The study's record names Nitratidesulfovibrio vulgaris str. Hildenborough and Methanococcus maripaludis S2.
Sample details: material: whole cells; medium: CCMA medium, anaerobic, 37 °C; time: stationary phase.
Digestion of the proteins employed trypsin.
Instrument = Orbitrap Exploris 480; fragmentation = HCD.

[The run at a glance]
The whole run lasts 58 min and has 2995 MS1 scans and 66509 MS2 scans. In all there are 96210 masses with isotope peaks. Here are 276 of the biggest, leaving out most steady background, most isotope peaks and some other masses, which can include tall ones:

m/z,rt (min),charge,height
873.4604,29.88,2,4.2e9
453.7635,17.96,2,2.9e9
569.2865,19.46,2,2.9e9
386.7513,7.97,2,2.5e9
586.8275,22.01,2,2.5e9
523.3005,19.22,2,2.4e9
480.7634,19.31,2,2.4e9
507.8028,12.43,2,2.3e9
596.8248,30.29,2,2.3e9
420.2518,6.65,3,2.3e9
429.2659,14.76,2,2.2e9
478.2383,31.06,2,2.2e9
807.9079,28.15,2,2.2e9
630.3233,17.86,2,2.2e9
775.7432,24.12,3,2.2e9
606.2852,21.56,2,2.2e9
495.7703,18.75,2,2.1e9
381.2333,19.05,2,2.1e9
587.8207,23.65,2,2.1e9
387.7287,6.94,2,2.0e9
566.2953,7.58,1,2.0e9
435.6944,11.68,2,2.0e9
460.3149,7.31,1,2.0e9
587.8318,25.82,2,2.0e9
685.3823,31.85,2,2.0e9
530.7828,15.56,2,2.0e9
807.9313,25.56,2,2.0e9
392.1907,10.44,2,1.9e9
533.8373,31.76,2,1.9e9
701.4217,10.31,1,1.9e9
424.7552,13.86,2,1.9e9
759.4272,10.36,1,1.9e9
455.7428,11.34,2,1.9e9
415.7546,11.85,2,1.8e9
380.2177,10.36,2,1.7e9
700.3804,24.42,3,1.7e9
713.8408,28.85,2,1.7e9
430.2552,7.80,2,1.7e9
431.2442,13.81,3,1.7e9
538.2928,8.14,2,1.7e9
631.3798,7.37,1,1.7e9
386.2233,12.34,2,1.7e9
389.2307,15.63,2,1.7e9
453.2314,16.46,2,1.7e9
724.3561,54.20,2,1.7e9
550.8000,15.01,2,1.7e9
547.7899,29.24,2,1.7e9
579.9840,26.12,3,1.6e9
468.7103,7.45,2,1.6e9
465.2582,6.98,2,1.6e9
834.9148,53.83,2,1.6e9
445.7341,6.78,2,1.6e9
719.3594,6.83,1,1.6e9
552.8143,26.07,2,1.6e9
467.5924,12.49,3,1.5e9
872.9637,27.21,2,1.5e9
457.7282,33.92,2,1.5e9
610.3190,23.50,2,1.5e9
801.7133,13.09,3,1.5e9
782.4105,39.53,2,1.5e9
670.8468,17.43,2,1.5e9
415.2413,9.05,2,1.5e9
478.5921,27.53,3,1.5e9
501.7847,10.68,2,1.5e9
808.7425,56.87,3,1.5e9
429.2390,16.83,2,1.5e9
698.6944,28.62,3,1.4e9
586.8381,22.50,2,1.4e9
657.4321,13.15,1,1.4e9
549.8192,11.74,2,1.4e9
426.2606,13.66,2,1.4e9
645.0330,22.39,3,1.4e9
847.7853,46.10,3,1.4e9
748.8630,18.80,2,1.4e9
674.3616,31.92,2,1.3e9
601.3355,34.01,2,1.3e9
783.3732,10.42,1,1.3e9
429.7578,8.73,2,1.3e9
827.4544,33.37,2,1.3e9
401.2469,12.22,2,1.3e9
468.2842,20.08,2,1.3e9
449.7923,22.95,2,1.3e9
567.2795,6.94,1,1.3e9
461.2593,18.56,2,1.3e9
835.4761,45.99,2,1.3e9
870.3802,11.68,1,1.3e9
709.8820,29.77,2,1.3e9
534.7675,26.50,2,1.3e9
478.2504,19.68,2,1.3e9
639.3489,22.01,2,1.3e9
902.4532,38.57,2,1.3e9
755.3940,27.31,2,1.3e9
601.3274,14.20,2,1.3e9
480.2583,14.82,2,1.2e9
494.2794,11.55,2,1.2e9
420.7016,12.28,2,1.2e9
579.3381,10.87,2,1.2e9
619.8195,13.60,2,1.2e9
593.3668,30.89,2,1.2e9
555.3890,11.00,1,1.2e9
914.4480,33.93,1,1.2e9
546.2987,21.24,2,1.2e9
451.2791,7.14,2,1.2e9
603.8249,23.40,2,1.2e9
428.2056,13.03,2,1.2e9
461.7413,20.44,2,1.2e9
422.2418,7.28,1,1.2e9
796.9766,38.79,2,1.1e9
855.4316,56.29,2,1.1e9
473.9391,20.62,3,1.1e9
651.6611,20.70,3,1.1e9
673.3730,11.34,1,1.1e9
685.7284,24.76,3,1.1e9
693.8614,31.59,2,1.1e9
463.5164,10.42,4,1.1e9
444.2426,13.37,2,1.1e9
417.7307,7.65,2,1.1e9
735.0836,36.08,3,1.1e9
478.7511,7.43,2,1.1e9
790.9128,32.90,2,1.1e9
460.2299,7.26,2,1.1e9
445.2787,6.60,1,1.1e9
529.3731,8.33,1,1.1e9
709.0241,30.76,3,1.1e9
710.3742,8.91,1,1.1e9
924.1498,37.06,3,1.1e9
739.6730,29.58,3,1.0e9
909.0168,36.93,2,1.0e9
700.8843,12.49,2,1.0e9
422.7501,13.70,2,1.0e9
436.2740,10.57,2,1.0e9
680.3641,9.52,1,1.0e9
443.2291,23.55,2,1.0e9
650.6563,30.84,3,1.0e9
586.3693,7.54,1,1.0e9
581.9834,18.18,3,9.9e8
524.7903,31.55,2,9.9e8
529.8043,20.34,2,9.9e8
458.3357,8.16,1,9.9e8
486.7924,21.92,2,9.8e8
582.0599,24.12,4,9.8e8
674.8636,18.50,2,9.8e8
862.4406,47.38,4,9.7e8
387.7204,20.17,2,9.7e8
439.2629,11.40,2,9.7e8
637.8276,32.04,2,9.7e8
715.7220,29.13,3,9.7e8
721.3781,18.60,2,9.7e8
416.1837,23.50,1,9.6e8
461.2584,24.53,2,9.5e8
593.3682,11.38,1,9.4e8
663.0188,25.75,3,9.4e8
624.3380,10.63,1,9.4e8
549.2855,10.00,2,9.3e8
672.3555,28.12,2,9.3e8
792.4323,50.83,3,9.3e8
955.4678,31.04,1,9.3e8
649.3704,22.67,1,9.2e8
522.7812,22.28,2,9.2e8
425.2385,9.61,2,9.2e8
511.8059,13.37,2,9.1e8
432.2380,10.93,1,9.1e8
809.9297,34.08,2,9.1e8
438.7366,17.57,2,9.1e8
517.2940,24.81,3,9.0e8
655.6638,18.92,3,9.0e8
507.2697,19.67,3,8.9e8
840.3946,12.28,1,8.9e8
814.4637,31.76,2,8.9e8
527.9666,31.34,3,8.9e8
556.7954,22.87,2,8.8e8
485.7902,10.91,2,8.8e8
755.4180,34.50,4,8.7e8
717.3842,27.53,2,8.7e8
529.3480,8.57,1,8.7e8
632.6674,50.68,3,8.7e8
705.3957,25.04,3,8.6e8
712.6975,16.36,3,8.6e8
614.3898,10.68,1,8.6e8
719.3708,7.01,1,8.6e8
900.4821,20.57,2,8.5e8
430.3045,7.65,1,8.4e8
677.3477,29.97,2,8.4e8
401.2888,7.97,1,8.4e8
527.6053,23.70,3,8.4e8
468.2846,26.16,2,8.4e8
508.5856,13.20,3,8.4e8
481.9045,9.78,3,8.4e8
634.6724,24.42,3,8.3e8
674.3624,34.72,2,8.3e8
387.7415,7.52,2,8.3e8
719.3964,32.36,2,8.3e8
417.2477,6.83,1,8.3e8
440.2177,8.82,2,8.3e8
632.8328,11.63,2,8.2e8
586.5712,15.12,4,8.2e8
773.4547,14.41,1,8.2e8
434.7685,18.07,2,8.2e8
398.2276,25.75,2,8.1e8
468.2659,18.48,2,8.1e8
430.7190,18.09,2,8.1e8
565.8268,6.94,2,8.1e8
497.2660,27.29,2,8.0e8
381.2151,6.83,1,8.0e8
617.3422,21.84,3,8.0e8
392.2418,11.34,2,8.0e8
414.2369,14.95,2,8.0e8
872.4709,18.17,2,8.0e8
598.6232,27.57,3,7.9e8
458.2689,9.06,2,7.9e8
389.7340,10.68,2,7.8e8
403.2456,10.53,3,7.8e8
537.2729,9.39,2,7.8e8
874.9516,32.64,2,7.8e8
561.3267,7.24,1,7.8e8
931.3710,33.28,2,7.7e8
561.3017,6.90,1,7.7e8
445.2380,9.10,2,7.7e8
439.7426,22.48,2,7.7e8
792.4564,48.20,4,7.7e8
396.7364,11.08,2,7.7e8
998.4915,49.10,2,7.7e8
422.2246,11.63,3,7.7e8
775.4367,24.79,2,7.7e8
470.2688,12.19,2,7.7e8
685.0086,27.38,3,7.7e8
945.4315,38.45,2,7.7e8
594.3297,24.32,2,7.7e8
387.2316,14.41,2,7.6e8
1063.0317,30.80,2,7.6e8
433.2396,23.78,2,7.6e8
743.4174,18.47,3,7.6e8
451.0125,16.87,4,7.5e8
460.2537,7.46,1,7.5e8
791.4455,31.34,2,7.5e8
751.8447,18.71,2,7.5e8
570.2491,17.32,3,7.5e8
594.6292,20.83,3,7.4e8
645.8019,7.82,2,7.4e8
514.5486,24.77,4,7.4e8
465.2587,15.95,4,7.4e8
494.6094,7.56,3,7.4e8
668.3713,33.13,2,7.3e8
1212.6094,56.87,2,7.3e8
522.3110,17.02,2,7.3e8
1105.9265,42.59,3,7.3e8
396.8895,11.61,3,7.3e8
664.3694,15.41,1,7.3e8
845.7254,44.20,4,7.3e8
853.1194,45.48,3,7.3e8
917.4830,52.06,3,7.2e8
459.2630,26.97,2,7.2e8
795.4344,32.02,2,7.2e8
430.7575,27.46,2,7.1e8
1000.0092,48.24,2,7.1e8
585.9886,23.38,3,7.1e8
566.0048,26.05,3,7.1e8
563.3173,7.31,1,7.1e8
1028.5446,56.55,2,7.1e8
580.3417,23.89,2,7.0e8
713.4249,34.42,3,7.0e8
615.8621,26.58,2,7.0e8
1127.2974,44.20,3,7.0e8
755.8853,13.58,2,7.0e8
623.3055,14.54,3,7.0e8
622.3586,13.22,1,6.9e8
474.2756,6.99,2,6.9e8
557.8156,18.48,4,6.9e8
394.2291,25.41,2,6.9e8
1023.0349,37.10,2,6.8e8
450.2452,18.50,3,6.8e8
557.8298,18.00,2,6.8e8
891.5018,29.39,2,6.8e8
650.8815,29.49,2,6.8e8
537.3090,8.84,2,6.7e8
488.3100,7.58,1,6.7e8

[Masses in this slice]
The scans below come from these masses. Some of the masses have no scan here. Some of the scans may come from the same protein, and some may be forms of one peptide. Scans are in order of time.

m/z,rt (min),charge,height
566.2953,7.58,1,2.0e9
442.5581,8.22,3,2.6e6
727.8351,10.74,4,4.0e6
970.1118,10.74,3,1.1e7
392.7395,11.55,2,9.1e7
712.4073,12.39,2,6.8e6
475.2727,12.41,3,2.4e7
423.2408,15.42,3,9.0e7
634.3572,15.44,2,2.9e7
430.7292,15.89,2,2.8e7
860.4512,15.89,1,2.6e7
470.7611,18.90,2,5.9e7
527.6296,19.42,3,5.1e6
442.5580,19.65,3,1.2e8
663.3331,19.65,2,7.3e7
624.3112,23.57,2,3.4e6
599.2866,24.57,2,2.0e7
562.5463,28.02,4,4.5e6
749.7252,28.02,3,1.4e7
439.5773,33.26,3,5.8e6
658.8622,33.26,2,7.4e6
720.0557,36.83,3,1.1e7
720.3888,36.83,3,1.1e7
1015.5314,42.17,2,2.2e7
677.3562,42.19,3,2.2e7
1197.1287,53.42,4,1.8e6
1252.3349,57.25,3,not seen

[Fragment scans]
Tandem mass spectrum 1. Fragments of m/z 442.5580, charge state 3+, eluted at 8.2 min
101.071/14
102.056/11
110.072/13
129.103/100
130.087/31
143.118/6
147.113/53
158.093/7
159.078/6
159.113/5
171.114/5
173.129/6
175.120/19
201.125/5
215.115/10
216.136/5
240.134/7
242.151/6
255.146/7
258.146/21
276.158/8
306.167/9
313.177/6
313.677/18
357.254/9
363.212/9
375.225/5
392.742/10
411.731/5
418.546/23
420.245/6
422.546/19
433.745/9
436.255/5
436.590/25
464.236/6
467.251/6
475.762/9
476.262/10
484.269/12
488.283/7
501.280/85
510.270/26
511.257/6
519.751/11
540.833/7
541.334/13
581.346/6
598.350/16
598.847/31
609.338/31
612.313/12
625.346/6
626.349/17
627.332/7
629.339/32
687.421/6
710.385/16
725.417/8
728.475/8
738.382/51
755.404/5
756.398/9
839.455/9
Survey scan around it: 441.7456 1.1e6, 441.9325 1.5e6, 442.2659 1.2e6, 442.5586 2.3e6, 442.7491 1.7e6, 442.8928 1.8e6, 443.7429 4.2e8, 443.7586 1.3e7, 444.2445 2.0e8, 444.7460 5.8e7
Top hit: VADMSLADYGRK
How sure: 0.90
Fragment ions: 129.103 y1-H2O, 130.087 y1-NH3, 143.118 a2, 147.113 y1, 171.114 b2, 258.146 a3, 411.731 y7^2

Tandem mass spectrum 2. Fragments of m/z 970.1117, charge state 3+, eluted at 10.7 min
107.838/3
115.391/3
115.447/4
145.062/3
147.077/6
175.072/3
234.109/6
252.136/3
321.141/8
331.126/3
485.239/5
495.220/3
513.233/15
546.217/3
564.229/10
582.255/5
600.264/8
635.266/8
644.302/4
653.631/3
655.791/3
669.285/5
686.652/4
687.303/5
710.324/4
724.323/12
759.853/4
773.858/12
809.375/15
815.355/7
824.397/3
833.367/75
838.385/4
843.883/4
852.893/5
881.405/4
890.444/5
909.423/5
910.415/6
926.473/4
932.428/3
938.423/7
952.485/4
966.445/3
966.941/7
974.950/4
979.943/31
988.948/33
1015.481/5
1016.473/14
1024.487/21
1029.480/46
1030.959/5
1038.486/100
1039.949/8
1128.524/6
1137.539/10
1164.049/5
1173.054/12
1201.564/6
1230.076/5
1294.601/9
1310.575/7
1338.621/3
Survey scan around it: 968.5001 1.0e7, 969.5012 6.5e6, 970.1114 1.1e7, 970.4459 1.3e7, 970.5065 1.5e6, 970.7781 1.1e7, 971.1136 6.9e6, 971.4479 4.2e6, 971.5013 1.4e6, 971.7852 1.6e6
Top hit: GATREEGHAASGADHVASGGGTVPTAGGESSGA
How sure: 0.99
Fragment ions: 145.062 int(SG), 147.077 y2, 175.072 int(SS), 234.109 y3, 321.141 y4, 331.126 int(SGAD), 513.233 int(PTAGGE), 546.217 y7-H2O, 564.229 y7, 635.266 y8, 644.302 b6, 655.791 b14^2, 724.323 b15^2, 773.858 b16^2, 809.375 b17^2, 815.355 y10-H2O, 833.367 y10, 838.385 b8, 843.883 b18-H2O^2, 852.893 b18^2, 881.405 b19^2, 909.423 b9, 932.428 y11, 938.423 b21^2, 979.943 b22-H2O^2, 988.948 b22^2, 1015.481 y12-H2O, 1029.480 b23-H2O^2, 1038.486 b23^2, 1128.524 b25-H2O^2, 1137.539 b25^2, 1164.049 b26-H2O^2, 1173.054 b26^2, 1201.564 b27^2, 1230.076 b28^2, 1294.601 b29^2, 1310.575 b14

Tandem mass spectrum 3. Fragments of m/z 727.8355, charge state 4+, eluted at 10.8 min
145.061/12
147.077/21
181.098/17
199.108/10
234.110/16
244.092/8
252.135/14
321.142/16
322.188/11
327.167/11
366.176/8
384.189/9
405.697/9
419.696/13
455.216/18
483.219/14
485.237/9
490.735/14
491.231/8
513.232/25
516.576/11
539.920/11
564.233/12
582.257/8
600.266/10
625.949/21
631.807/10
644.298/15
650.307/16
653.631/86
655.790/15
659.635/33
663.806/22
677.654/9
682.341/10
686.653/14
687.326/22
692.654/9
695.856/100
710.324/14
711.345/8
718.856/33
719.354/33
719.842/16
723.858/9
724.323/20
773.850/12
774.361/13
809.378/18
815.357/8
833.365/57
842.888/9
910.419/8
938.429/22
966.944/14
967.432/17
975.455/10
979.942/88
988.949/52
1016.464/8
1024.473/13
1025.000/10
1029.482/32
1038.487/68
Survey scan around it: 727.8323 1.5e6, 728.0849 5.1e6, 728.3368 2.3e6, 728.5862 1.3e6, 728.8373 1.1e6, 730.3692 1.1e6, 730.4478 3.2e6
Same neutral mass as scan 2, in a different charge state and at about the same time. Shared peaks include that scan's b21^2, b22^2, b23^2, y2, y3, y4, y7 and y10.
Top hit: GATREEGHAASGADHVASGGGTVPTAGGESSGA
How sure: 0.90
Fragment ions: 145.061 int(SG), 147.077 y2, 181.098 int(PT-H2O), 199.108 int(PT), 234.110 y3, 244.092 int(GAD), 321.142 y4, 327.167 int(PTAG), 384.189 int(PTAGG), 419.696 b8^2, 455.216 b9^2, 483.219 b15^3, 490.735 b10^2, 513.232 int(PTAGGE), 539.920 b17^3, 564.233 y7, 625.949 b21^3, 644.298 b6, 655.790 b14^2, 659.635 b22^3, 692.654 b23^3, 724.323 b15^2, 773.850 b16^2, 809.378 b17^2, 815.357 y10-H2O, 833.365 y10, 938.429 b21^2, 979.942 b22-H2O^2, 988.949 b22^2, 1029.482 b23-H2O^2, 1038.487 b23^2

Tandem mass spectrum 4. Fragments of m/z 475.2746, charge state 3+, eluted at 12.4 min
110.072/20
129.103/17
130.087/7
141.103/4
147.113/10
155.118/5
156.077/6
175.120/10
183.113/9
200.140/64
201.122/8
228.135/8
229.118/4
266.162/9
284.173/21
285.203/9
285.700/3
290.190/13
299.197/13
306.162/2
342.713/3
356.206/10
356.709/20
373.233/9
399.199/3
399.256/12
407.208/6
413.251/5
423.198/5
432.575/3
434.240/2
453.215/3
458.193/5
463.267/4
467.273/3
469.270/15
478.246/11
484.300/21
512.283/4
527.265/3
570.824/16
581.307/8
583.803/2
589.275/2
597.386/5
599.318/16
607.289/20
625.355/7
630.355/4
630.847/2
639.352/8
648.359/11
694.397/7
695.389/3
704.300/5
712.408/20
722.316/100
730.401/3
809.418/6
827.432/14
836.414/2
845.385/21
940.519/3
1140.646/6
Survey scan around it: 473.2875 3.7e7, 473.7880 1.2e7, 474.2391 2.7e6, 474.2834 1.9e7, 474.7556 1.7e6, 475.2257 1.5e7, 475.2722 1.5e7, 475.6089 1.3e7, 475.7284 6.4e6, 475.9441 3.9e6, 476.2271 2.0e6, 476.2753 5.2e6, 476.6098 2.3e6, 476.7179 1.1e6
Top hit: RAQKLDLSLDHK
How sure: 0.99
Fragment ions: 110.072 immonium H, 129.103 y1-H2O, 130.087 y1-NH3, 147.113 y1, 183.113 int(LS-H2O), 201.122 int(LS), 229.118 int(LD), 266.162 y2-H2O, 284.173 y2, 290.190 b5-H2O^2, 299.197 b5^2, 356.206 b3, 356.709 b6^2, 399.199 y3, 413.251 b7^2, 467.273 b4-NH3, 469.270 prec-H2O^3, 484.300 b4, 512.283 y4, 570.824 b10^2, 581.307 y5-H2O, 597.386 b5, 599.318 y5, 625.355 y11-H2O^2, 630.355 b11-H2O^2, 630.847 b11-NH3^2, 639.352 b11^2, 694.397 b6-H2O, 695.389 b6-NH3, 712.408 b6, 809.418 y7-H2O, 827.432 y7, 940.519 y8, 1140.646 b10
Another precursor seems to contribute: NIDEATMR (2+, m/z 475.23): 175.120 y1, 228.135 b2, 306.162 y2, 407.208 y3, 478.246 y4, 607.289 y5, 722.316 y6

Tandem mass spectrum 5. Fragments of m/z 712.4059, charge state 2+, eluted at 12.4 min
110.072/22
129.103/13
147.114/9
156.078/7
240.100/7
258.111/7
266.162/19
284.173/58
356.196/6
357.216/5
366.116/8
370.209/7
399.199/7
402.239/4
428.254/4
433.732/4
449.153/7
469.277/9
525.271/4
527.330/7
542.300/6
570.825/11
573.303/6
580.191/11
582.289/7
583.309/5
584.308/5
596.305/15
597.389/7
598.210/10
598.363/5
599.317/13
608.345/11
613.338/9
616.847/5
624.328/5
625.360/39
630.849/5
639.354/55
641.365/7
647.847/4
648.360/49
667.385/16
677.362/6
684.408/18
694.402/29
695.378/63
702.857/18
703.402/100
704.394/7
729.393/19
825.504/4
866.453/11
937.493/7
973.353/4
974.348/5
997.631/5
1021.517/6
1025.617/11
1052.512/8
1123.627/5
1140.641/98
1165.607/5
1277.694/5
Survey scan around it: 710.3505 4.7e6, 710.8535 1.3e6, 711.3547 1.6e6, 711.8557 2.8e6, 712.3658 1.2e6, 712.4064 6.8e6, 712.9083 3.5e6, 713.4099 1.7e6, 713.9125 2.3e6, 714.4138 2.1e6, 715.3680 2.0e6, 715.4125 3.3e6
Same neutral mass as scan 4, at another charge and at about the same time. Recurring here: that scan's b5, b10, b10^2, b11^2, y1, y2, y3 and y5.
Top hit: RAQKLDLSLDHK
How sure: 0.90
Fragment ions: 110.072 immonium H, 129.103 y1-H2O, 147.114 y1, 266.162 y2-H2O, 284.173 y2, 357.216 int(KLD), 399.199 y3, 570.825 b10^2, 582.289 y5-NH3, 597.389 b5, 599.317 y5, 630.849 b11-NH3^2, 639.354 b11^2, 694.402 b6-H2O, 695.378 b6-NH3, 703.402 prec-H2O^2, 825.504 b7, 1025.617 b9, 1123.627 b10-NH3, 1140.641 b10, 1277.694 b11

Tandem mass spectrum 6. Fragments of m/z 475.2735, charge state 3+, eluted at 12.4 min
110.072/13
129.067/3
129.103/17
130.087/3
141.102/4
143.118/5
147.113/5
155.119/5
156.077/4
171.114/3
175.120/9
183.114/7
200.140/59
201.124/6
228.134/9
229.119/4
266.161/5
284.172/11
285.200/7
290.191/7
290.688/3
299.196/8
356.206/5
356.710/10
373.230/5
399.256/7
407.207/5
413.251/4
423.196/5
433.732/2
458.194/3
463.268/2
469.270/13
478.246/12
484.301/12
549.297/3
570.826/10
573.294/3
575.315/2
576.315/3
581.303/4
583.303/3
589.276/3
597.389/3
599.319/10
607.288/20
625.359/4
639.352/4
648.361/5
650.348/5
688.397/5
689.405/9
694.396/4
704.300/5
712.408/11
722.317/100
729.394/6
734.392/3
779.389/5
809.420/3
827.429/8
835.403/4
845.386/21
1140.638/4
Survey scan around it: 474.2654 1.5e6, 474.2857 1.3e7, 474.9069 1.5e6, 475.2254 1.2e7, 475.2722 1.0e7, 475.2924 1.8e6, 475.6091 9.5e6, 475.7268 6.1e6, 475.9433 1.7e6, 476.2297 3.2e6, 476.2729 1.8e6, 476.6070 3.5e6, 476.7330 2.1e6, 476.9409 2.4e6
The same neutral mass as scan 5, at another charge and at about the same time. The peaks in common include that scan's b5, b10, b10^2, b11^2, y1, y2 and y5.
Top hit: RAQKLDLSLDHK
How sure: 0.99
Fragment ions: 110.072 immonium H, 129.103 y1-H2O, 130.087 y1-NH3, 147.113 y1, 266.161 y2-H2O, 284.172 y2, 290.191 b5-H2O^2, 299.196 b5^2, 356.206 b3, 356.710 b6^2, 413.251 b7^2, 469.270 prec-H2O^3, 484.301 b4, 570.826 b10^2, 581.303 y5-H2O, 597.389 b5, 599.319 y5, 625.359 y11-H2O^2, 639.352 b11^2, 694.396 b6-H2O, 712.408 b6, 809.420 y7-H2O, 827.429 y7, 1140.638 b10
Another precursor seems to contribute: NIDEATMR (2+, m/z 475.23): 175.120 y1, 228.134 b2, 407.207 y3, 478.246 y4, 607.288 y5, 722.317 y6, 835.403 y7

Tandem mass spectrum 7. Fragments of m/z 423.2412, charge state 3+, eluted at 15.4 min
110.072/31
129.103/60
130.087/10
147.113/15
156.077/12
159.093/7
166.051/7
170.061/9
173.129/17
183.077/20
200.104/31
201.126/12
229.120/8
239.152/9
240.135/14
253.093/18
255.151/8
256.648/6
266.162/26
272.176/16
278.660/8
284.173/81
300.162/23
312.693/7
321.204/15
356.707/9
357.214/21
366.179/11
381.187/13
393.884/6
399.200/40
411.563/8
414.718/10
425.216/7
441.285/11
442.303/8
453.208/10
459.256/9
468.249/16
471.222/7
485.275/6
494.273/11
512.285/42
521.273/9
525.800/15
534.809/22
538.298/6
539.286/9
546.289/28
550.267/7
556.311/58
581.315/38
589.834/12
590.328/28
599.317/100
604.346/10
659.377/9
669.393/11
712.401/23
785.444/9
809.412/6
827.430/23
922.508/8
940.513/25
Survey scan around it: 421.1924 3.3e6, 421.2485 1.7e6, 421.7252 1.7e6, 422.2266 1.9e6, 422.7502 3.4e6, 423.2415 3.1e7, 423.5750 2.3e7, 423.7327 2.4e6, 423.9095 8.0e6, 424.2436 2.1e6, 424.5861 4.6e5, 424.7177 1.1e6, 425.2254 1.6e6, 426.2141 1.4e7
Relative to scan 5, the neutral mass is about 156.10 Da lighter. The peaks in common include that scan's y1, y2, y3 and y5. Moved by the same mass: that scan's b5 to 441.285 (b4 here), b7 to 669.393 (b6 here).
Top hit: AQKLDLSLDHK
How sure: 0.99
Fragment ions: 110.072 immonium H, 129.103 y1-H2O, 130.087 y1-NH3, 147.113 y1, 173.129 int(LS-CO), 183.077 b2-NH3, 200.104 b2, 201.126 int(LS), 229.120 int(LD), 253.093 int(DH), 256.648 y4^2, 266.162 y2-H2O, 278.660 b5^2, 284.173 y2, 300.162 y5^2, 356.707 y6^2, 357.214 int(KLD), 366.179 int(LDH), 381.187 y3-H2O, 399.200 y3, 441.285 b4, 453.208 int(SLDH), 485.275 int(QKLD), 494.273 y4-H2O, 512.285 y4, 525.800 y9-H2O^2, 534.809 y9^2, 538.298 b5-H2O, 539.286 b5-NH3, 556.311 b5, 589.834 y10-H2O^2, 590.328 y10-NH3^2, 599.317 y5, 669.393 b6, 712.401 y6, 809.412 y7-H2O, 827.430 y7, 922.508 y8-H2O, 940.513 y8

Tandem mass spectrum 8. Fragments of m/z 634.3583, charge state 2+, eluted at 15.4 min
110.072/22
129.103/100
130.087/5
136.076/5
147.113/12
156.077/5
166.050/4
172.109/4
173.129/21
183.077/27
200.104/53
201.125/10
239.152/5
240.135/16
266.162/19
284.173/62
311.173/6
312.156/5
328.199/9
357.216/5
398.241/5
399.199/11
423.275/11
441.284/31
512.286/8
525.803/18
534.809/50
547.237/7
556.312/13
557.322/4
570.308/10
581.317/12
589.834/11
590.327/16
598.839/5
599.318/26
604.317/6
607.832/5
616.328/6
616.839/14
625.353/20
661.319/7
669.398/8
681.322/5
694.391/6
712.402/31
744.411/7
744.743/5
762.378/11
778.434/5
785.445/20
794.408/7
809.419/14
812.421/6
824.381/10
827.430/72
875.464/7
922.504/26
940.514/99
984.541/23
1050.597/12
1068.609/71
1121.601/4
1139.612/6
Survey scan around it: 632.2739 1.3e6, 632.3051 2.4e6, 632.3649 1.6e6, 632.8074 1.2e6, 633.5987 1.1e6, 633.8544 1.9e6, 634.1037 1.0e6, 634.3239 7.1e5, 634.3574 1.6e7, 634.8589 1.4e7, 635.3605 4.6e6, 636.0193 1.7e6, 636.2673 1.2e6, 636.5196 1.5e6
Same neutral mass as scan 7, in a different charge state and at about the same time. Shared peaks include scan 7's y2, y3, y4, y5, y6, y7, y8 and y9^2.
Top hit: AQKLDLSLDHK
How sure: 0.99
Fragment ions: 110.072 immonium H, 129.103 y1-H2O, 130.087 y1-NH3, 147.113 y1, 172.109 a2, 173.129 int(LS-CO), 183.077 b2-NH3, 200.104 b2, 201.125 int(LS), 266.162 y2-H2O, 284.173 y2, 311.173 b3-NH3, 328.199 b3, 357.216 int(KLD), 399.199 y3, 423.275 b4-H2O, 441.284 b4, 512.286 y4, 525.803 y9-H2O^2, 534.809 y9^2, 556.312 b5, 589.834 y10-H2O^2, 590.327 y10-NH3^2, 598.839 y10^2, 599.318 y5, 625.353 prec-H2O^2, 669.398 b6, 694.391 y6-H2O, 712.402 y6, 809.419 y7-H2O, 827.430 y7, 922.504 y8-H2O, 940.514 y8, 984.541 b9, 1050.597 y9-H2O, 1068.609 y9, 1121.601 b10

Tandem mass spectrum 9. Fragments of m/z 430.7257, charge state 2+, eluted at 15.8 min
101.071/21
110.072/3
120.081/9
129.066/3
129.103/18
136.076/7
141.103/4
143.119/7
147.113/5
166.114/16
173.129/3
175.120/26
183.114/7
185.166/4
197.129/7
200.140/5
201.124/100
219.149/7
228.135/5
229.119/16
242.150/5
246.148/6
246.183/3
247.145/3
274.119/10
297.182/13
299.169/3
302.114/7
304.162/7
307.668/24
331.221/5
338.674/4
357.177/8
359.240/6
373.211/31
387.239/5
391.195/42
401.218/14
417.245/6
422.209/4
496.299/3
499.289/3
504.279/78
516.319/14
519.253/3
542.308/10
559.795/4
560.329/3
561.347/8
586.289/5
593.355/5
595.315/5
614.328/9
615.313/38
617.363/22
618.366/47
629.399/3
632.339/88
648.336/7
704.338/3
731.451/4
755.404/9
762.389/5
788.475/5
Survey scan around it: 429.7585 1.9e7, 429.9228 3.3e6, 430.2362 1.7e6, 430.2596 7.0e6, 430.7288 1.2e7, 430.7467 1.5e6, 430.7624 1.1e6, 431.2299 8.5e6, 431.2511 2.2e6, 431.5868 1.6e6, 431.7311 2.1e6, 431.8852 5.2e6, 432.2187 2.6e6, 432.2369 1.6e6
Top hit: DLQLSER
How sure: 0.90
Fragment ions: 101.071 immonium Q, 175.120 y1, 201.124 a2, 229.119 b2, 242.150 int(LQ), 304.162 y2, 307.668 y5-H2O^2, 357.177 b3, 373.211 y6^2, 391.195 y3, 504.279 y4, 614.328 y5-H2O, 615.313 y5-NH3, 632.339 y5

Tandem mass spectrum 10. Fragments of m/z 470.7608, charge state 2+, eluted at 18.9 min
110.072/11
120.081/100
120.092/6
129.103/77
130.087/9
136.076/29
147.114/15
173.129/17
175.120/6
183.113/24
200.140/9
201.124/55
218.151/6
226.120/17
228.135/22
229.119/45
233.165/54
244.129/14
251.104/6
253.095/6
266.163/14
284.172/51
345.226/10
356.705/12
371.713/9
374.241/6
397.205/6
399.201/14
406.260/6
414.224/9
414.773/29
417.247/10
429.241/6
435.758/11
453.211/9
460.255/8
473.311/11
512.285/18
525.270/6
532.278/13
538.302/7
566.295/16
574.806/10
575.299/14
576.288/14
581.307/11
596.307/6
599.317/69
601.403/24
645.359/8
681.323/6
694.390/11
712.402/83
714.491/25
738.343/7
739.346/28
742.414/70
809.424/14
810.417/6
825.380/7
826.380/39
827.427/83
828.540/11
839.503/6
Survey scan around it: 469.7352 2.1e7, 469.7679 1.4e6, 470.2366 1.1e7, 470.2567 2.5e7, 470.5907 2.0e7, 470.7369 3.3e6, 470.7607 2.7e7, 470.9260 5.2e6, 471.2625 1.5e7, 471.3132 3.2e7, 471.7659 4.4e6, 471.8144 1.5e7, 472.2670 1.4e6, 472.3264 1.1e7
Relative to scan 7, this peptide measures about 327.19 Da lighter. The peaks in common include that scan's y1, y2, y3, y4, y5, y6, y6^2 and y7. Moved by the same mass: scan 7's b5 to 229.119 (b2 here).
Top hit: LDLSLDHK
How sure: 0.99
Fragment ions: 110.072 immonium H, 129.103 y1-H2O, 130.087 y1-NH3, 147.114 y1, 201.124 a2, 229.119 b2, 266.163 y2-H2O, 284.172 y2, 356.705 y6^2, 399.201 y3, 429.241 b4, 453.211 int(SLDH), 512.285 y4, 581.307 y5-H2O, 599.317 y5, 694.390 y6-H2O, 712.402 y6, 809.424 y7-H2O, 827.427 y7
Another precursor seems to contribute: LSYDDGLR (2+, m/z 469.74): 175.120 y1, 345.226 y3, 460.255 y4, 738.343 y6, 825.380 y7

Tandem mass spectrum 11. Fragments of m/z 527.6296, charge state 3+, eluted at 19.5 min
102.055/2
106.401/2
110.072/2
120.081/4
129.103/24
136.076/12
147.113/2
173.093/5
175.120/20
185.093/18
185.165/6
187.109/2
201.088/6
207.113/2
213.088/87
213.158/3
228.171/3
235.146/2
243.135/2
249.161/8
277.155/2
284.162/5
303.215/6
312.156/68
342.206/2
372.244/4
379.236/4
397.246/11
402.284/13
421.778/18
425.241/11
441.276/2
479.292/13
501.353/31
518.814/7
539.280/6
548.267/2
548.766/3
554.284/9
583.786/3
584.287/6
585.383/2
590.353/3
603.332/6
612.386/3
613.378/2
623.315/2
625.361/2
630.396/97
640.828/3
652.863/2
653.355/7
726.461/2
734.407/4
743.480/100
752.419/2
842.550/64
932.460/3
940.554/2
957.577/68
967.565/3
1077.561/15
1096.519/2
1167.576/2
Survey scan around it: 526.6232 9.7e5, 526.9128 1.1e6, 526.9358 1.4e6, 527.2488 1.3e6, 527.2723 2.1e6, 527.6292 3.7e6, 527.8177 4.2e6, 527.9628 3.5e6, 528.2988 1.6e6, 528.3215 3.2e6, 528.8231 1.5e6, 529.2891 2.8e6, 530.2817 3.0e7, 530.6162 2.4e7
Top hit: LYVKPENFSDLKK
How sure: 0.90
Fragment ions: 102.055 immonium E, 120.081 immonium F, 129.103 y1-H2O, 136.076 immonium Y, 147.113 y1, 249.161 a2, 277.155 b2, 539.280 y9^2, 590.353 y5, 603.332 y10^2, 652.863 y11^2, 1077.561 y9

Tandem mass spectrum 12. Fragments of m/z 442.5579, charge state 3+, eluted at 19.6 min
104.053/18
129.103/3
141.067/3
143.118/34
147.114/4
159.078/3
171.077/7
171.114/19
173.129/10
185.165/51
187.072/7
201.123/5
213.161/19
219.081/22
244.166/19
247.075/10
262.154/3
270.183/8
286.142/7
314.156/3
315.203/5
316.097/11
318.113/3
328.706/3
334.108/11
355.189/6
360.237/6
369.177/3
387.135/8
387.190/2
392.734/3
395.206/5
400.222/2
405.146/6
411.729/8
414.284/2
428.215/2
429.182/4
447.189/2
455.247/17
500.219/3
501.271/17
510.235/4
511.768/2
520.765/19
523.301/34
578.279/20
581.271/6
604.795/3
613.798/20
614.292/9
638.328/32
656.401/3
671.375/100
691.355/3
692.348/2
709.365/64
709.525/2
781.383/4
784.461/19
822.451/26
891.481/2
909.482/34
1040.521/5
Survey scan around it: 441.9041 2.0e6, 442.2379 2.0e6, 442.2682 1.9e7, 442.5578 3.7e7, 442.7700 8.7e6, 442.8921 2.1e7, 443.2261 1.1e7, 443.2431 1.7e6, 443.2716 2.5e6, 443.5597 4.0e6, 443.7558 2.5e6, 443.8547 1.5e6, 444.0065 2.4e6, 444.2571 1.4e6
Same precursor as scan 1, but 11 min later. Shared peaks include scan 1's b2, y1 and y7^2.
Top hit: VADMSLADYGRK
How sure: 0.99
Fragment ions: 104.053 immonium M, 129.103 y1-H2O, 143.118 a2, 147.114 y1, 159.078 int(AD-CO), 171.114 b2, 173.129 int(SL-CO), 187.072 int(AD), 201.123 int(SL), 219.081 int(MS), 247.075 int(DM), 262.154 y4^2, 286.142 b3, 316.097 int(DMS-H2O), 318.113 int(ADM), 334.108 int(DMS), 355.189 y6^2, 360.237 y3, 387.190 int(SLAD), 405.146 int(ADMS), 411.729 y7^2, 447.189 int(DMSL), 455.247 y8^2, 520.765 y9^2, 523.301 y4, 578.279 y10^2, 581.271 b11-H2O^2, 604.795 y11-H2O^2, 613.798 y11^2, 638.328 y5, 691.355 y6-H2O, 709.365 y6, 822.451 y7, 891.481 y8-H2O, 909.482 y8, 1040.521 y9
Another precursor seems to contribute: VLGIGEAPK (2+, m/z 442.27): 213.161 b2, 244.166 y2, 270.183 b3, 315.203 y3, 501.271 y5, 671.375 y7, 784.461 y8

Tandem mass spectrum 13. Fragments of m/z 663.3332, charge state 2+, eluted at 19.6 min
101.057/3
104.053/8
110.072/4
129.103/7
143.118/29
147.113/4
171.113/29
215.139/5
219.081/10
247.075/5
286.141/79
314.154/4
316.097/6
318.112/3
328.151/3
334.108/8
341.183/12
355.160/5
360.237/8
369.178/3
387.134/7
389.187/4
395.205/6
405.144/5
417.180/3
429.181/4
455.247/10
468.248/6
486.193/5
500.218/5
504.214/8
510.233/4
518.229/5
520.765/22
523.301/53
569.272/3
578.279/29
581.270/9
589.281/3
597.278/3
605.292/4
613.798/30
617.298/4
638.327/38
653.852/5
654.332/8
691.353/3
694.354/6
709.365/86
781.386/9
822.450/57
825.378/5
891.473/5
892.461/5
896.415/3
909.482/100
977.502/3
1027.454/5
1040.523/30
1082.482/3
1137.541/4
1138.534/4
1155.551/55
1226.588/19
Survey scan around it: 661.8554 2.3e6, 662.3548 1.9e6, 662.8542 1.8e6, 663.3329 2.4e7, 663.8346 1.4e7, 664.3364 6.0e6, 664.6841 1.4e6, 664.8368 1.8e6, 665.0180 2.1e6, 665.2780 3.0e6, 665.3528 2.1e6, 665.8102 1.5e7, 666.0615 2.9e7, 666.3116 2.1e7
Same neutral mass as scan 12, in a different charge state and at about the same time. Shared peaks include scan 12's y6, y7, y8, y8^2, y9, y9^2, y10^2 and y11^2.
Top hit: VADMSLADYGRK
How sure: 0.99
Fragment ions: 104.053 immonium M, 129.103 y1-H2O, 143.118 a2, 147.113 y1, 171.113 b2, 219.081 int(MS), 247.075 int(DM), 286.141 b3, 316.097 int(DMS-H2O), 318.112 int(ADM), 334.108 int(DMS), 360.237 y3, 389.187 a4, 405.144 int(ADMS), 417.180 b4, 455.247 y8^2, 504.214 b5, 520.765 y9^2, 523.301 y4, 569.272 y10-H2O^2, 578.279 y10^2, 581.270 b11-H2O^2, 613.798 y11^2, 617.298 b6, 638.327 y5, 654.332 prec-H2O^2, 691.353 y6-H2O, 709.365 y6, 822.450 y7, 891.473 y8-H2O, 892.461 y8-NH3, 909.482 y8, 1040.523 y9, 1137.541 y10-H2O, 1138.534 y10-NH3, 1155.551 y10, 1226.588 y11

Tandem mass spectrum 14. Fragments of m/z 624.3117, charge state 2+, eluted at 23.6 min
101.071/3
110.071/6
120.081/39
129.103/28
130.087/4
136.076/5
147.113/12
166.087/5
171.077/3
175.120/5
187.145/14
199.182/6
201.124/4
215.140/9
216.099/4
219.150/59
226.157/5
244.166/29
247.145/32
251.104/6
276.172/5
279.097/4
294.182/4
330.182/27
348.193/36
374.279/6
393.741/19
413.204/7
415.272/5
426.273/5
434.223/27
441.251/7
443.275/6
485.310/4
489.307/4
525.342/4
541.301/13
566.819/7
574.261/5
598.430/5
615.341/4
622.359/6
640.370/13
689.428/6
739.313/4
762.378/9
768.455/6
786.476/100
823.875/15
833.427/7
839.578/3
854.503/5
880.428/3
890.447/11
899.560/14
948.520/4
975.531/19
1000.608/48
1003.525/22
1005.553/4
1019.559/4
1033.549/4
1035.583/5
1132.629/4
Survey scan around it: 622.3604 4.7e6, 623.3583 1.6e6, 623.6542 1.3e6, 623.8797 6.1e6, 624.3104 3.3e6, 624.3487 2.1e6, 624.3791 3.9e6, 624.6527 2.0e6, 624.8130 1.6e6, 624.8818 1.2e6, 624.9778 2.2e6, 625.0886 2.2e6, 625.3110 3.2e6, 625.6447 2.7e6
Top hit: unknown
Some peaks fit a peptide that may have been co-isolated: FVTLPTVDKVK (2+, m/z 623.88): 147.113 y1, 247.145 b2, 348.193 b3, 374.279 y3, 786.476 y7, 899.560 y8, 1000.608 y9

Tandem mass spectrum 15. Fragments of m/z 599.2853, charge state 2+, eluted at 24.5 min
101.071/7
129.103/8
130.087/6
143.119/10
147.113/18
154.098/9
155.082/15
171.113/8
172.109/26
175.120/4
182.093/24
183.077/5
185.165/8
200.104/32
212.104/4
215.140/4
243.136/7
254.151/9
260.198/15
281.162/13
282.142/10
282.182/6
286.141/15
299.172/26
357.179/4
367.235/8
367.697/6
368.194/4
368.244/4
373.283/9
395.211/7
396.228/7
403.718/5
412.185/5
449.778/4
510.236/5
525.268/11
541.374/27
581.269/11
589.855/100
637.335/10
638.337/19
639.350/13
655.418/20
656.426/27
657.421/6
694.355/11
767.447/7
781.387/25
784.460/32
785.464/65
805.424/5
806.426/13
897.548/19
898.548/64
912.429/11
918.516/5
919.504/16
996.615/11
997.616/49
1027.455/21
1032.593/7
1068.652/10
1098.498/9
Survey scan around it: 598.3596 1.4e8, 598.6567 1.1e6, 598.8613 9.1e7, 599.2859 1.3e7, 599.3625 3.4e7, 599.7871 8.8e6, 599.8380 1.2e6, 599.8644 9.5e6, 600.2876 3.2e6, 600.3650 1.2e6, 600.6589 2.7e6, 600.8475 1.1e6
Against scan 13, this peptide measures about 128.10 Da lighter. Shared peaks include that scan's b2 and b3. Moved by the same mass: scan 13's y4 to 395.211 (y3 here), y5 to 510.236 (y4 here), y6 to 581.269 (y5 here), y7 to 694.355 (y6 here), y8 to 781.387 (y7 here).
Top hit: VADMSLADYGR
How sure: 0.90
Fragment ions: 143.119 a2, 171.113 b2, 175.120 y1, 286.141 b3, 395.211 y3, 510.236 y4, 581.269 y5, 694.355 y6, 781.387 y7, 912.429 y8, 1027.455 y9, 1098.498 y10
Another precursor seems to contribute: QAVIENPALLK (2+, m/z 598.36): 147.113 y1, 200.104 b2, 260.198 y2, 299.172 b3, 373.283 y3, 541.374 y5, 655.418 y6, 784.460 y7, 897.548 y8, 996.615 y9

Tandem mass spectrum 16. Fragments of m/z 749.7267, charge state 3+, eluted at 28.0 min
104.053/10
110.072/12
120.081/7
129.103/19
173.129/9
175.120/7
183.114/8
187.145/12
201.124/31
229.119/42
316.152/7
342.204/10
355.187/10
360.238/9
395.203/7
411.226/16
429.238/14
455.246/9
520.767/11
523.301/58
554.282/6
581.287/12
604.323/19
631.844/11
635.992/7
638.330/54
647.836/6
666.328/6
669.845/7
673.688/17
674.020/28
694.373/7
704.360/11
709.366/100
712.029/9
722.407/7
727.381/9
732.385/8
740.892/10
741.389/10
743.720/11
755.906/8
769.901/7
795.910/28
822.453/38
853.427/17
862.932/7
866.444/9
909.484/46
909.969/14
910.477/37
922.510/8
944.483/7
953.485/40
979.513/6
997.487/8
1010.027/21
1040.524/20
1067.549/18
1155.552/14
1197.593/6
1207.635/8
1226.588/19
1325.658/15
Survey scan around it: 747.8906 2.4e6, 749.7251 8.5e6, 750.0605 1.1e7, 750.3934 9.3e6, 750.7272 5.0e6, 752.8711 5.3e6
Against scan 12, this peptide measures about 921.51 Da heavier. Shared peaks include that scan's y5, y6, y6^2, y7, y8, y8^2, y9 and y9^2. Shifted by that mass: scan 12's b3 to 1207.635 (b11 here).
Top hit: LDLSLDHKVADMSLADYGRK
How sure: 0.99
Fragment ions: 104.053 immonium M, 110.072 immonium H, 129.103 y1-H2O, 201.124 a2, 229.119 b2, 316.152 int(DLS), 342.204 b3, 355.187 y6^2, 360.238 y3, 411.226 b4-H2O, 429.238 b4, 455.246 y8^2, 520.767 y9^2, 523.301 y4, 604.323 b11^2, 635.992 y17^3, 638.330 y5, 669.845 b12^2, 673.688 y18^3, 674.020 y18^3 isotope, 704.360 b13-H2O^2, 709.366 y6, 712.029 y19^3, 727.381 y13^2, 743.720 prec-H2O^3, 769.901 b14^2, 795.910 y14^2, 822.453 y7, 853.427 y15^2, 862.932 b16^2, 909.484 y8, 909.969 y16^2, 922.510 b8, 944.483 y17-H2O^2, 953.485 y17^2, 1010.027 y18^2, 1040.524 y9, 1067.549 y19^2, 1155.552 y10, 1207.635 b11, 1226.588 y11, 1325.658 y12

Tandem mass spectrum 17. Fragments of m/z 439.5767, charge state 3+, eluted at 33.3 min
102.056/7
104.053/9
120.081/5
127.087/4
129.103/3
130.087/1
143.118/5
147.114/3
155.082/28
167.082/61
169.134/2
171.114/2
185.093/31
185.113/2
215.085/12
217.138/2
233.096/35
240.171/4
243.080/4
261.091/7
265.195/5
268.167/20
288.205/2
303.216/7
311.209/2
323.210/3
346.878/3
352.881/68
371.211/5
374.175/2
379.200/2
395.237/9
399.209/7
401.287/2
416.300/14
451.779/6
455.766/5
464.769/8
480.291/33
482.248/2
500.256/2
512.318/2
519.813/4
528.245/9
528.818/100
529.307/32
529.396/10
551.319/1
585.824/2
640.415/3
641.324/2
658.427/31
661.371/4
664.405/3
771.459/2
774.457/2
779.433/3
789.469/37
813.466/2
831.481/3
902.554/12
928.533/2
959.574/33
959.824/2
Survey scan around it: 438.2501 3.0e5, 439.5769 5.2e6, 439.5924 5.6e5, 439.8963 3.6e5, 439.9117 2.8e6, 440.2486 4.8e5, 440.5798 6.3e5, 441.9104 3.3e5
Top hit: EMPGLMELIRK
How sure: 0.99
Fragment ions: 102.056 a1, 104.053 immonium M, 127.087 int(PG-CO), 129.103 y1-H2O, 130.087 y1-NH3, 143.118 int(GL-CO), 147.114 y1, 155.082 int(PG), 171.114 int(GL), 233.096 a2, 243.080 b2-H2O, 261.091 b2, 265.195 y4^2, 268.167 int(PGL), 303.216 y2, 352.881 y9^3, 374.175 int(LME), 395.237 y6^2, 399.209 int(MPGL), 416.300 y3, 451.779 y7^2, 480.291 y8^2, 512.318 int(ELIR), 519.813 y9-H2O^2, 528.818 y9^2, 585.824 y10-NH3^2, 640.415 y5-H2O, 658.427 y5, 771.459 y6-H2O, 789.469 y6, 902.554 y7, 959.574 y8

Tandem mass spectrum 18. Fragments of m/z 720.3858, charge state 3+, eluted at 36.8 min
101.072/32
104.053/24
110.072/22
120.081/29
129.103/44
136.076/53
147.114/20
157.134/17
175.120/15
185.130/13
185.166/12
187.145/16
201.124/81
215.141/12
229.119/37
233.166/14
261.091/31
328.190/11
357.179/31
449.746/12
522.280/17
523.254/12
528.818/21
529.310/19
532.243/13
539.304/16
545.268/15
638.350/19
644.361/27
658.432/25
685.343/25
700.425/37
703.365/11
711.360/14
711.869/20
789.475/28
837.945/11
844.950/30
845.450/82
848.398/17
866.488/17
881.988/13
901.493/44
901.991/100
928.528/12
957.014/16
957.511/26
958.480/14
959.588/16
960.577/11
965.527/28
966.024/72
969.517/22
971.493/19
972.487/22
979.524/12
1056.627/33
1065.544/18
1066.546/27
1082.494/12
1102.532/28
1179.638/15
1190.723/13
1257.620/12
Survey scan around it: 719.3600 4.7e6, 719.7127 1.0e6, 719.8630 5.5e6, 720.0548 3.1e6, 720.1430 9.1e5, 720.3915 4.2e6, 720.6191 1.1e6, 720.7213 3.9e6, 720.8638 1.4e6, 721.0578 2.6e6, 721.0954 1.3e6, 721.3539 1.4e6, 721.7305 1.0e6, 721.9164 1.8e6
Top hit: DLQLSEREMPGLMELIRK at M+1
How sure: 0.99
Fragment ions: 101.072 immonium Q, 104.053 immonium M, 129.103 y1-H2O, 147.114 y1, 201.124 a2, 229.119 b2, 357.179 b3, 528.818 y9^2, 658.432 y5, 685.343 b12^2, 789.475 y6, 844.950 y14^2, 845.450 y14^2 isotope, 901.493 y15^2, 901.991 y15^2 isotope, 957.014 y16-NH3^2, 957.511 y16-NH3^2 isotope, 959.588 y8, 965.527 y16^2, 966.024 y16^2 isotope, 971.493 b8, 1056.627 y9, 1102.532 b9

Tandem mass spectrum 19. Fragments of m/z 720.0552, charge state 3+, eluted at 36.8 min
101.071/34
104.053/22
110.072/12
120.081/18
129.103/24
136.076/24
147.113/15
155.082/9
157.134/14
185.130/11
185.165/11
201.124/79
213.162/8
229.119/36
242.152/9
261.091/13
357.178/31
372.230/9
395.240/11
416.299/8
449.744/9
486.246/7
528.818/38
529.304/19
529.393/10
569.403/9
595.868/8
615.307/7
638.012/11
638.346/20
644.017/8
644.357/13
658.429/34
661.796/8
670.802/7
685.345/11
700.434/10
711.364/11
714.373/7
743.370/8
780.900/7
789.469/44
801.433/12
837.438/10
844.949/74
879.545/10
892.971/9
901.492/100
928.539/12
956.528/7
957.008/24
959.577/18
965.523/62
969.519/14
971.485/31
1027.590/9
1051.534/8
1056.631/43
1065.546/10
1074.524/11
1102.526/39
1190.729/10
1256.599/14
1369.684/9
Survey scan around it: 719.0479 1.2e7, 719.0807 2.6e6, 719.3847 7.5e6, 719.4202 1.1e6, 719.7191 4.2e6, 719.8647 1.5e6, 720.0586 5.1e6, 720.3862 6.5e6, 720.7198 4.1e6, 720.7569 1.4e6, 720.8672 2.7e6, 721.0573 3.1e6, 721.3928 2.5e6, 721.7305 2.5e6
Against scan 17, the neutral mass is about 841.44 Da heavier. Recurring here: scan 17's y1, y3, y5, y6, y6^2, y8 and y9^2. Moved by the same mass: that scan's b2 to 1102.526 (b9 here).
Top hit: DLQLSEREMPGLMELIRK
How sure: 0.99
Fragment ions: 101.071 immonium Q, 104.053 immonium M, 129.103 y1-H2O, 147.113 y1, 155.082 int(PG), 201.124 a2, 229.119 b2, 242.152 int(LQ), 261.091 int(EM), 357.178 b3, 395.240 y6^2, 416.299 y3, 486.246 b8^2, 528.818 y9^2, 644.017 y16^3, 644.357 y16^3 isotope, 658.429 y5, 685.345 b12^2, 714.373 prec-NH3^3, 789.469 y6, 801.433 y13^2, 844.949 y14^2, 892.971 y15-NH3^2, 901.492 y15^2, 957.008 y16-NH3^2, 959.577 y8, 965.523 y16^2, 971.485 b8, 1056.631 y9, 1074.524 a9, 1102.526 b9, 1256.599 b11, 1369.684 b12

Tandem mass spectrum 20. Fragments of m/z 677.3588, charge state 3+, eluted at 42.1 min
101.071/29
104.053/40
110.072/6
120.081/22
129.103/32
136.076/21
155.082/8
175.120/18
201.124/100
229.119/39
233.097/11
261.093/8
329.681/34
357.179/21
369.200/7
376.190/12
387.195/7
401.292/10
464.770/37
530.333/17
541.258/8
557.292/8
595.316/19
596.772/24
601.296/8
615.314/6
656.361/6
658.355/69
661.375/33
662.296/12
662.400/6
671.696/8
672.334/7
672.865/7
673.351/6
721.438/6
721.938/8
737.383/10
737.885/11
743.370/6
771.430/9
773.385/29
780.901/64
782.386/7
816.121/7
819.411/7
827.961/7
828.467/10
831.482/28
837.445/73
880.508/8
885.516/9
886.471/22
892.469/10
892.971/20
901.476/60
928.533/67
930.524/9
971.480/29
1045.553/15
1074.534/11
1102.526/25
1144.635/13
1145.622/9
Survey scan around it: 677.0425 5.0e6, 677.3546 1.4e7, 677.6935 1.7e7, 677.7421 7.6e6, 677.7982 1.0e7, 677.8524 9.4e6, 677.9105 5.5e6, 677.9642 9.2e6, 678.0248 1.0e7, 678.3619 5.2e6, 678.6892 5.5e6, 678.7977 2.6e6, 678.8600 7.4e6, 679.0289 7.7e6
Against scan 19, this peptide measures about 128.09 Da lighter. Shared peaks include that scan's b2, b3, b8 and b9. Shifted by that mass, divided by the ion's charge: scan 19's y5 to 530.333 (y4 here), y6 to 661.375 (y5 here), y8 to 831.482 (y7 here), y9 to 928.533 (y8 here), y9^2 to 464.770 (y8^2 here).
Top hit: DLQLSEREMPGLMELIR
How sure: 0.99
Fragment ions: 101.071 immonium Q, 104.053 immonium M, 155.082 int(PG), 175.120 y1, 201.124 a2, 229.119 b2, 233.097 int(EM-CO), 261.093 int(EM), 357.179 b3, 401.292 y3, 464.770 y8^2, 530.333 y4, 557.292 b5, 661.375 y5, 672.865 y11^2, 737.383 y12^2, 737.885 y12^2 isotope, 780.901 y13^2, 831.482 y7, 837.445 y14^2, 892.469 y15-H2O^2, 892.971 y15-H2O^2 isotope, 901.476 y15^2, 928.533 y8, 971.480 b8, 1074.534 a9, 1102.526 b9

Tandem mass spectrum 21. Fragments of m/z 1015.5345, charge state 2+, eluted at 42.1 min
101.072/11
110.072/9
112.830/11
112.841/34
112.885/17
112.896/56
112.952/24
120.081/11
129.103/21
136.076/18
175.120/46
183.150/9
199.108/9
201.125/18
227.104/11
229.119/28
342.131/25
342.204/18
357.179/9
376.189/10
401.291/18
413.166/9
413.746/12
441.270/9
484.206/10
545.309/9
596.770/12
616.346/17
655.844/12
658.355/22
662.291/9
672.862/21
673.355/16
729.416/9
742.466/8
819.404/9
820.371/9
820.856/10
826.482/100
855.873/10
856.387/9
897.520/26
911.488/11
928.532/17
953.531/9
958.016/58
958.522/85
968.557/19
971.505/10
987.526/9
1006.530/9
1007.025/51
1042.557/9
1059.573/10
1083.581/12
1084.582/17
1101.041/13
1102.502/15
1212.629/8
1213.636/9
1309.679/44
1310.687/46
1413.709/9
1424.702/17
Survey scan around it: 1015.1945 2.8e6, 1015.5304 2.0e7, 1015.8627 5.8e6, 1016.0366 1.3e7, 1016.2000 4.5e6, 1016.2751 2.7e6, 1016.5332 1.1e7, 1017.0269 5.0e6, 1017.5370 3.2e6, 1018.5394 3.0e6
The same neutral mass as scan 20, at another charge and at about the same time. The peaks in common include that scan's b2, b3, y1, y3, y8 and y11^2.
Top hit: DLQLSEREMPGLMELIR
How sure: 0.99
Fragment ions: 101.072 immonium Q, 175.120 y1, 201.125 a2, 229.119 b2, 357.179 b3, 401.291 y3, 672.862 y11^2, 928.532 y8, 958.016 y16^2, 958.522 y16^2 isotope, 1006.530 prec-H2O^2, 1007.025 prec-NH3^2, 1059.573 y9
Another precursor seems to contribute: EVIVSTLGTAYSLGEVDPEDAAPLAEQIR (3+, m/z 1015.19): 342.204 b3, 441.270 b4, 545.309 y4, 616.346 y5, 826.482 y7, 897.520 y8, 968.557 y9, 1083.581 y10, 1212.629 y11, 1309.679 y12, 1424.702 y13

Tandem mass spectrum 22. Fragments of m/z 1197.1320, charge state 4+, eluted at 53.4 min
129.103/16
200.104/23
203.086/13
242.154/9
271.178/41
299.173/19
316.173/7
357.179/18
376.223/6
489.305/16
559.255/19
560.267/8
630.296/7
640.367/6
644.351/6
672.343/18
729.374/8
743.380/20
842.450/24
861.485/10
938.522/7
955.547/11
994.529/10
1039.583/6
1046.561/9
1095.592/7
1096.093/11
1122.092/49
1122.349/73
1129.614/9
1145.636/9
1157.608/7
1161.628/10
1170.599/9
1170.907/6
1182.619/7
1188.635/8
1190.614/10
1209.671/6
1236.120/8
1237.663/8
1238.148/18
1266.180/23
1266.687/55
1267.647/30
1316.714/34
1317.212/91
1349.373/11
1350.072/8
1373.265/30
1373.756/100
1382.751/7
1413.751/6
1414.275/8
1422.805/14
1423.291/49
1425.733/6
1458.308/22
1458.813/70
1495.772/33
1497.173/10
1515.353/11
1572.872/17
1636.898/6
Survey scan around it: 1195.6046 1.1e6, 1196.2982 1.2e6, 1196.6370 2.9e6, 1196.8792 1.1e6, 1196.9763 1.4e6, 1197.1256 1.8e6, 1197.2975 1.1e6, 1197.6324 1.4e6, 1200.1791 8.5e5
Top hit: no reliable match
Some peaks fit a peptide that may have been co-isolated: AMLQDIAVLTGGQVVSEDMGIKLENISVADLGTAK (3+, m/z 1196.29): 203.086 b2, 489.305 y5, 559.255 b5, 672.343 b6, 743.380 b7, 842.450 b8, 1458.813 y14

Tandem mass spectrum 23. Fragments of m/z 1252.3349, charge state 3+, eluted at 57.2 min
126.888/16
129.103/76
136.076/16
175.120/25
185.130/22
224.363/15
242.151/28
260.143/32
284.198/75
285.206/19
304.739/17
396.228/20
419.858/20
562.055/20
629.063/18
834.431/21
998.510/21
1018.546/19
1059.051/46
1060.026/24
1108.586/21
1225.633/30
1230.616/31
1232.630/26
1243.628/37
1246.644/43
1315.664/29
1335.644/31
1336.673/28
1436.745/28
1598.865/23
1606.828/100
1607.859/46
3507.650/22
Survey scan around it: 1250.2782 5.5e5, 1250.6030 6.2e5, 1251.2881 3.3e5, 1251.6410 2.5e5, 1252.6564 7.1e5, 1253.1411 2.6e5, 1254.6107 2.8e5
Top hit: no peptide assigned

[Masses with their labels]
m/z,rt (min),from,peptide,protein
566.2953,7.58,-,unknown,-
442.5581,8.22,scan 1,VADMSLADYGRK,ahcY
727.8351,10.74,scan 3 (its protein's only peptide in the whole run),GATREEGHAASGADHVASGGGTVPTAGGESSGA,Conserved domain protein (Q725V5) (rests on one peptide)
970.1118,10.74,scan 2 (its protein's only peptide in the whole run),GATREEGHAASGADHVASGGGTVPTAGGESSGA,Conserved domain protein (Q725V5) (rests on one peptide)
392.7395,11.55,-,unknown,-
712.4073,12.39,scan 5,RAQKLDLSLDHK,ahcY
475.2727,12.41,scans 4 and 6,RAQKLDLSLDHK,ahcY
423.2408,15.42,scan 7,AQKLDLSLDHK,ahcY
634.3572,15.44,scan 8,AQKLDLSLDHK,ahcY
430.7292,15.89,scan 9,DLQLSER,ahcY
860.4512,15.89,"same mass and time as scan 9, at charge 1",DLQLSER,ahcY
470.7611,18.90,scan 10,LDLSLDHK,ahcY
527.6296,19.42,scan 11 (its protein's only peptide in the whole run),LYVKPENFSDLKK,Uncharacterized protein (Q6LZH6) (rests on one peptide)
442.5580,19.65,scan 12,VADMSLADYGRK,ahcY
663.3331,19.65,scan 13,VADMSLADYGRK,ahcY
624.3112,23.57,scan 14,unknown,-
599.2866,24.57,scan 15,VADMSLADYGR,ahcY
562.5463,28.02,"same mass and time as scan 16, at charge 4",LDLSLDHKVADMSLADYGRK,ahcY
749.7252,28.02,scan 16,LDLSLDHKVADMSLADYGRK,ahcY
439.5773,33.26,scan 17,EMPGLMELIRK,ahcY
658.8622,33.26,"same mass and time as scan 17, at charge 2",EMPGLMELIRK,ahcY
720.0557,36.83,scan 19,DLQLSEREMPGLMELIRK,ahcY
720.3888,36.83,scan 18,DLQLSEREMPGLMELIRK at M+1,ahcY
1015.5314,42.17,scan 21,DLQLSEREMPGLMELIR,ahcY
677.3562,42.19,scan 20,DLQLSEREMPGLMELIR,ahcY
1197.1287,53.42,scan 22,unknown,-
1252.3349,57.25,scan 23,unknown,-

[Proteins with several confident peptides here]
- Scans 1, 4, 5, 6, 7, 8, 9, 10, 12, 13, 15, 16, 17, 18, 19, 20 and 21: 10 peptides of Adenosylhomocysteinase (ahcY, Q72EH1, Nitratidesulfovibrio vulgaris). These scans cover residues 6-47 of its 479 residues.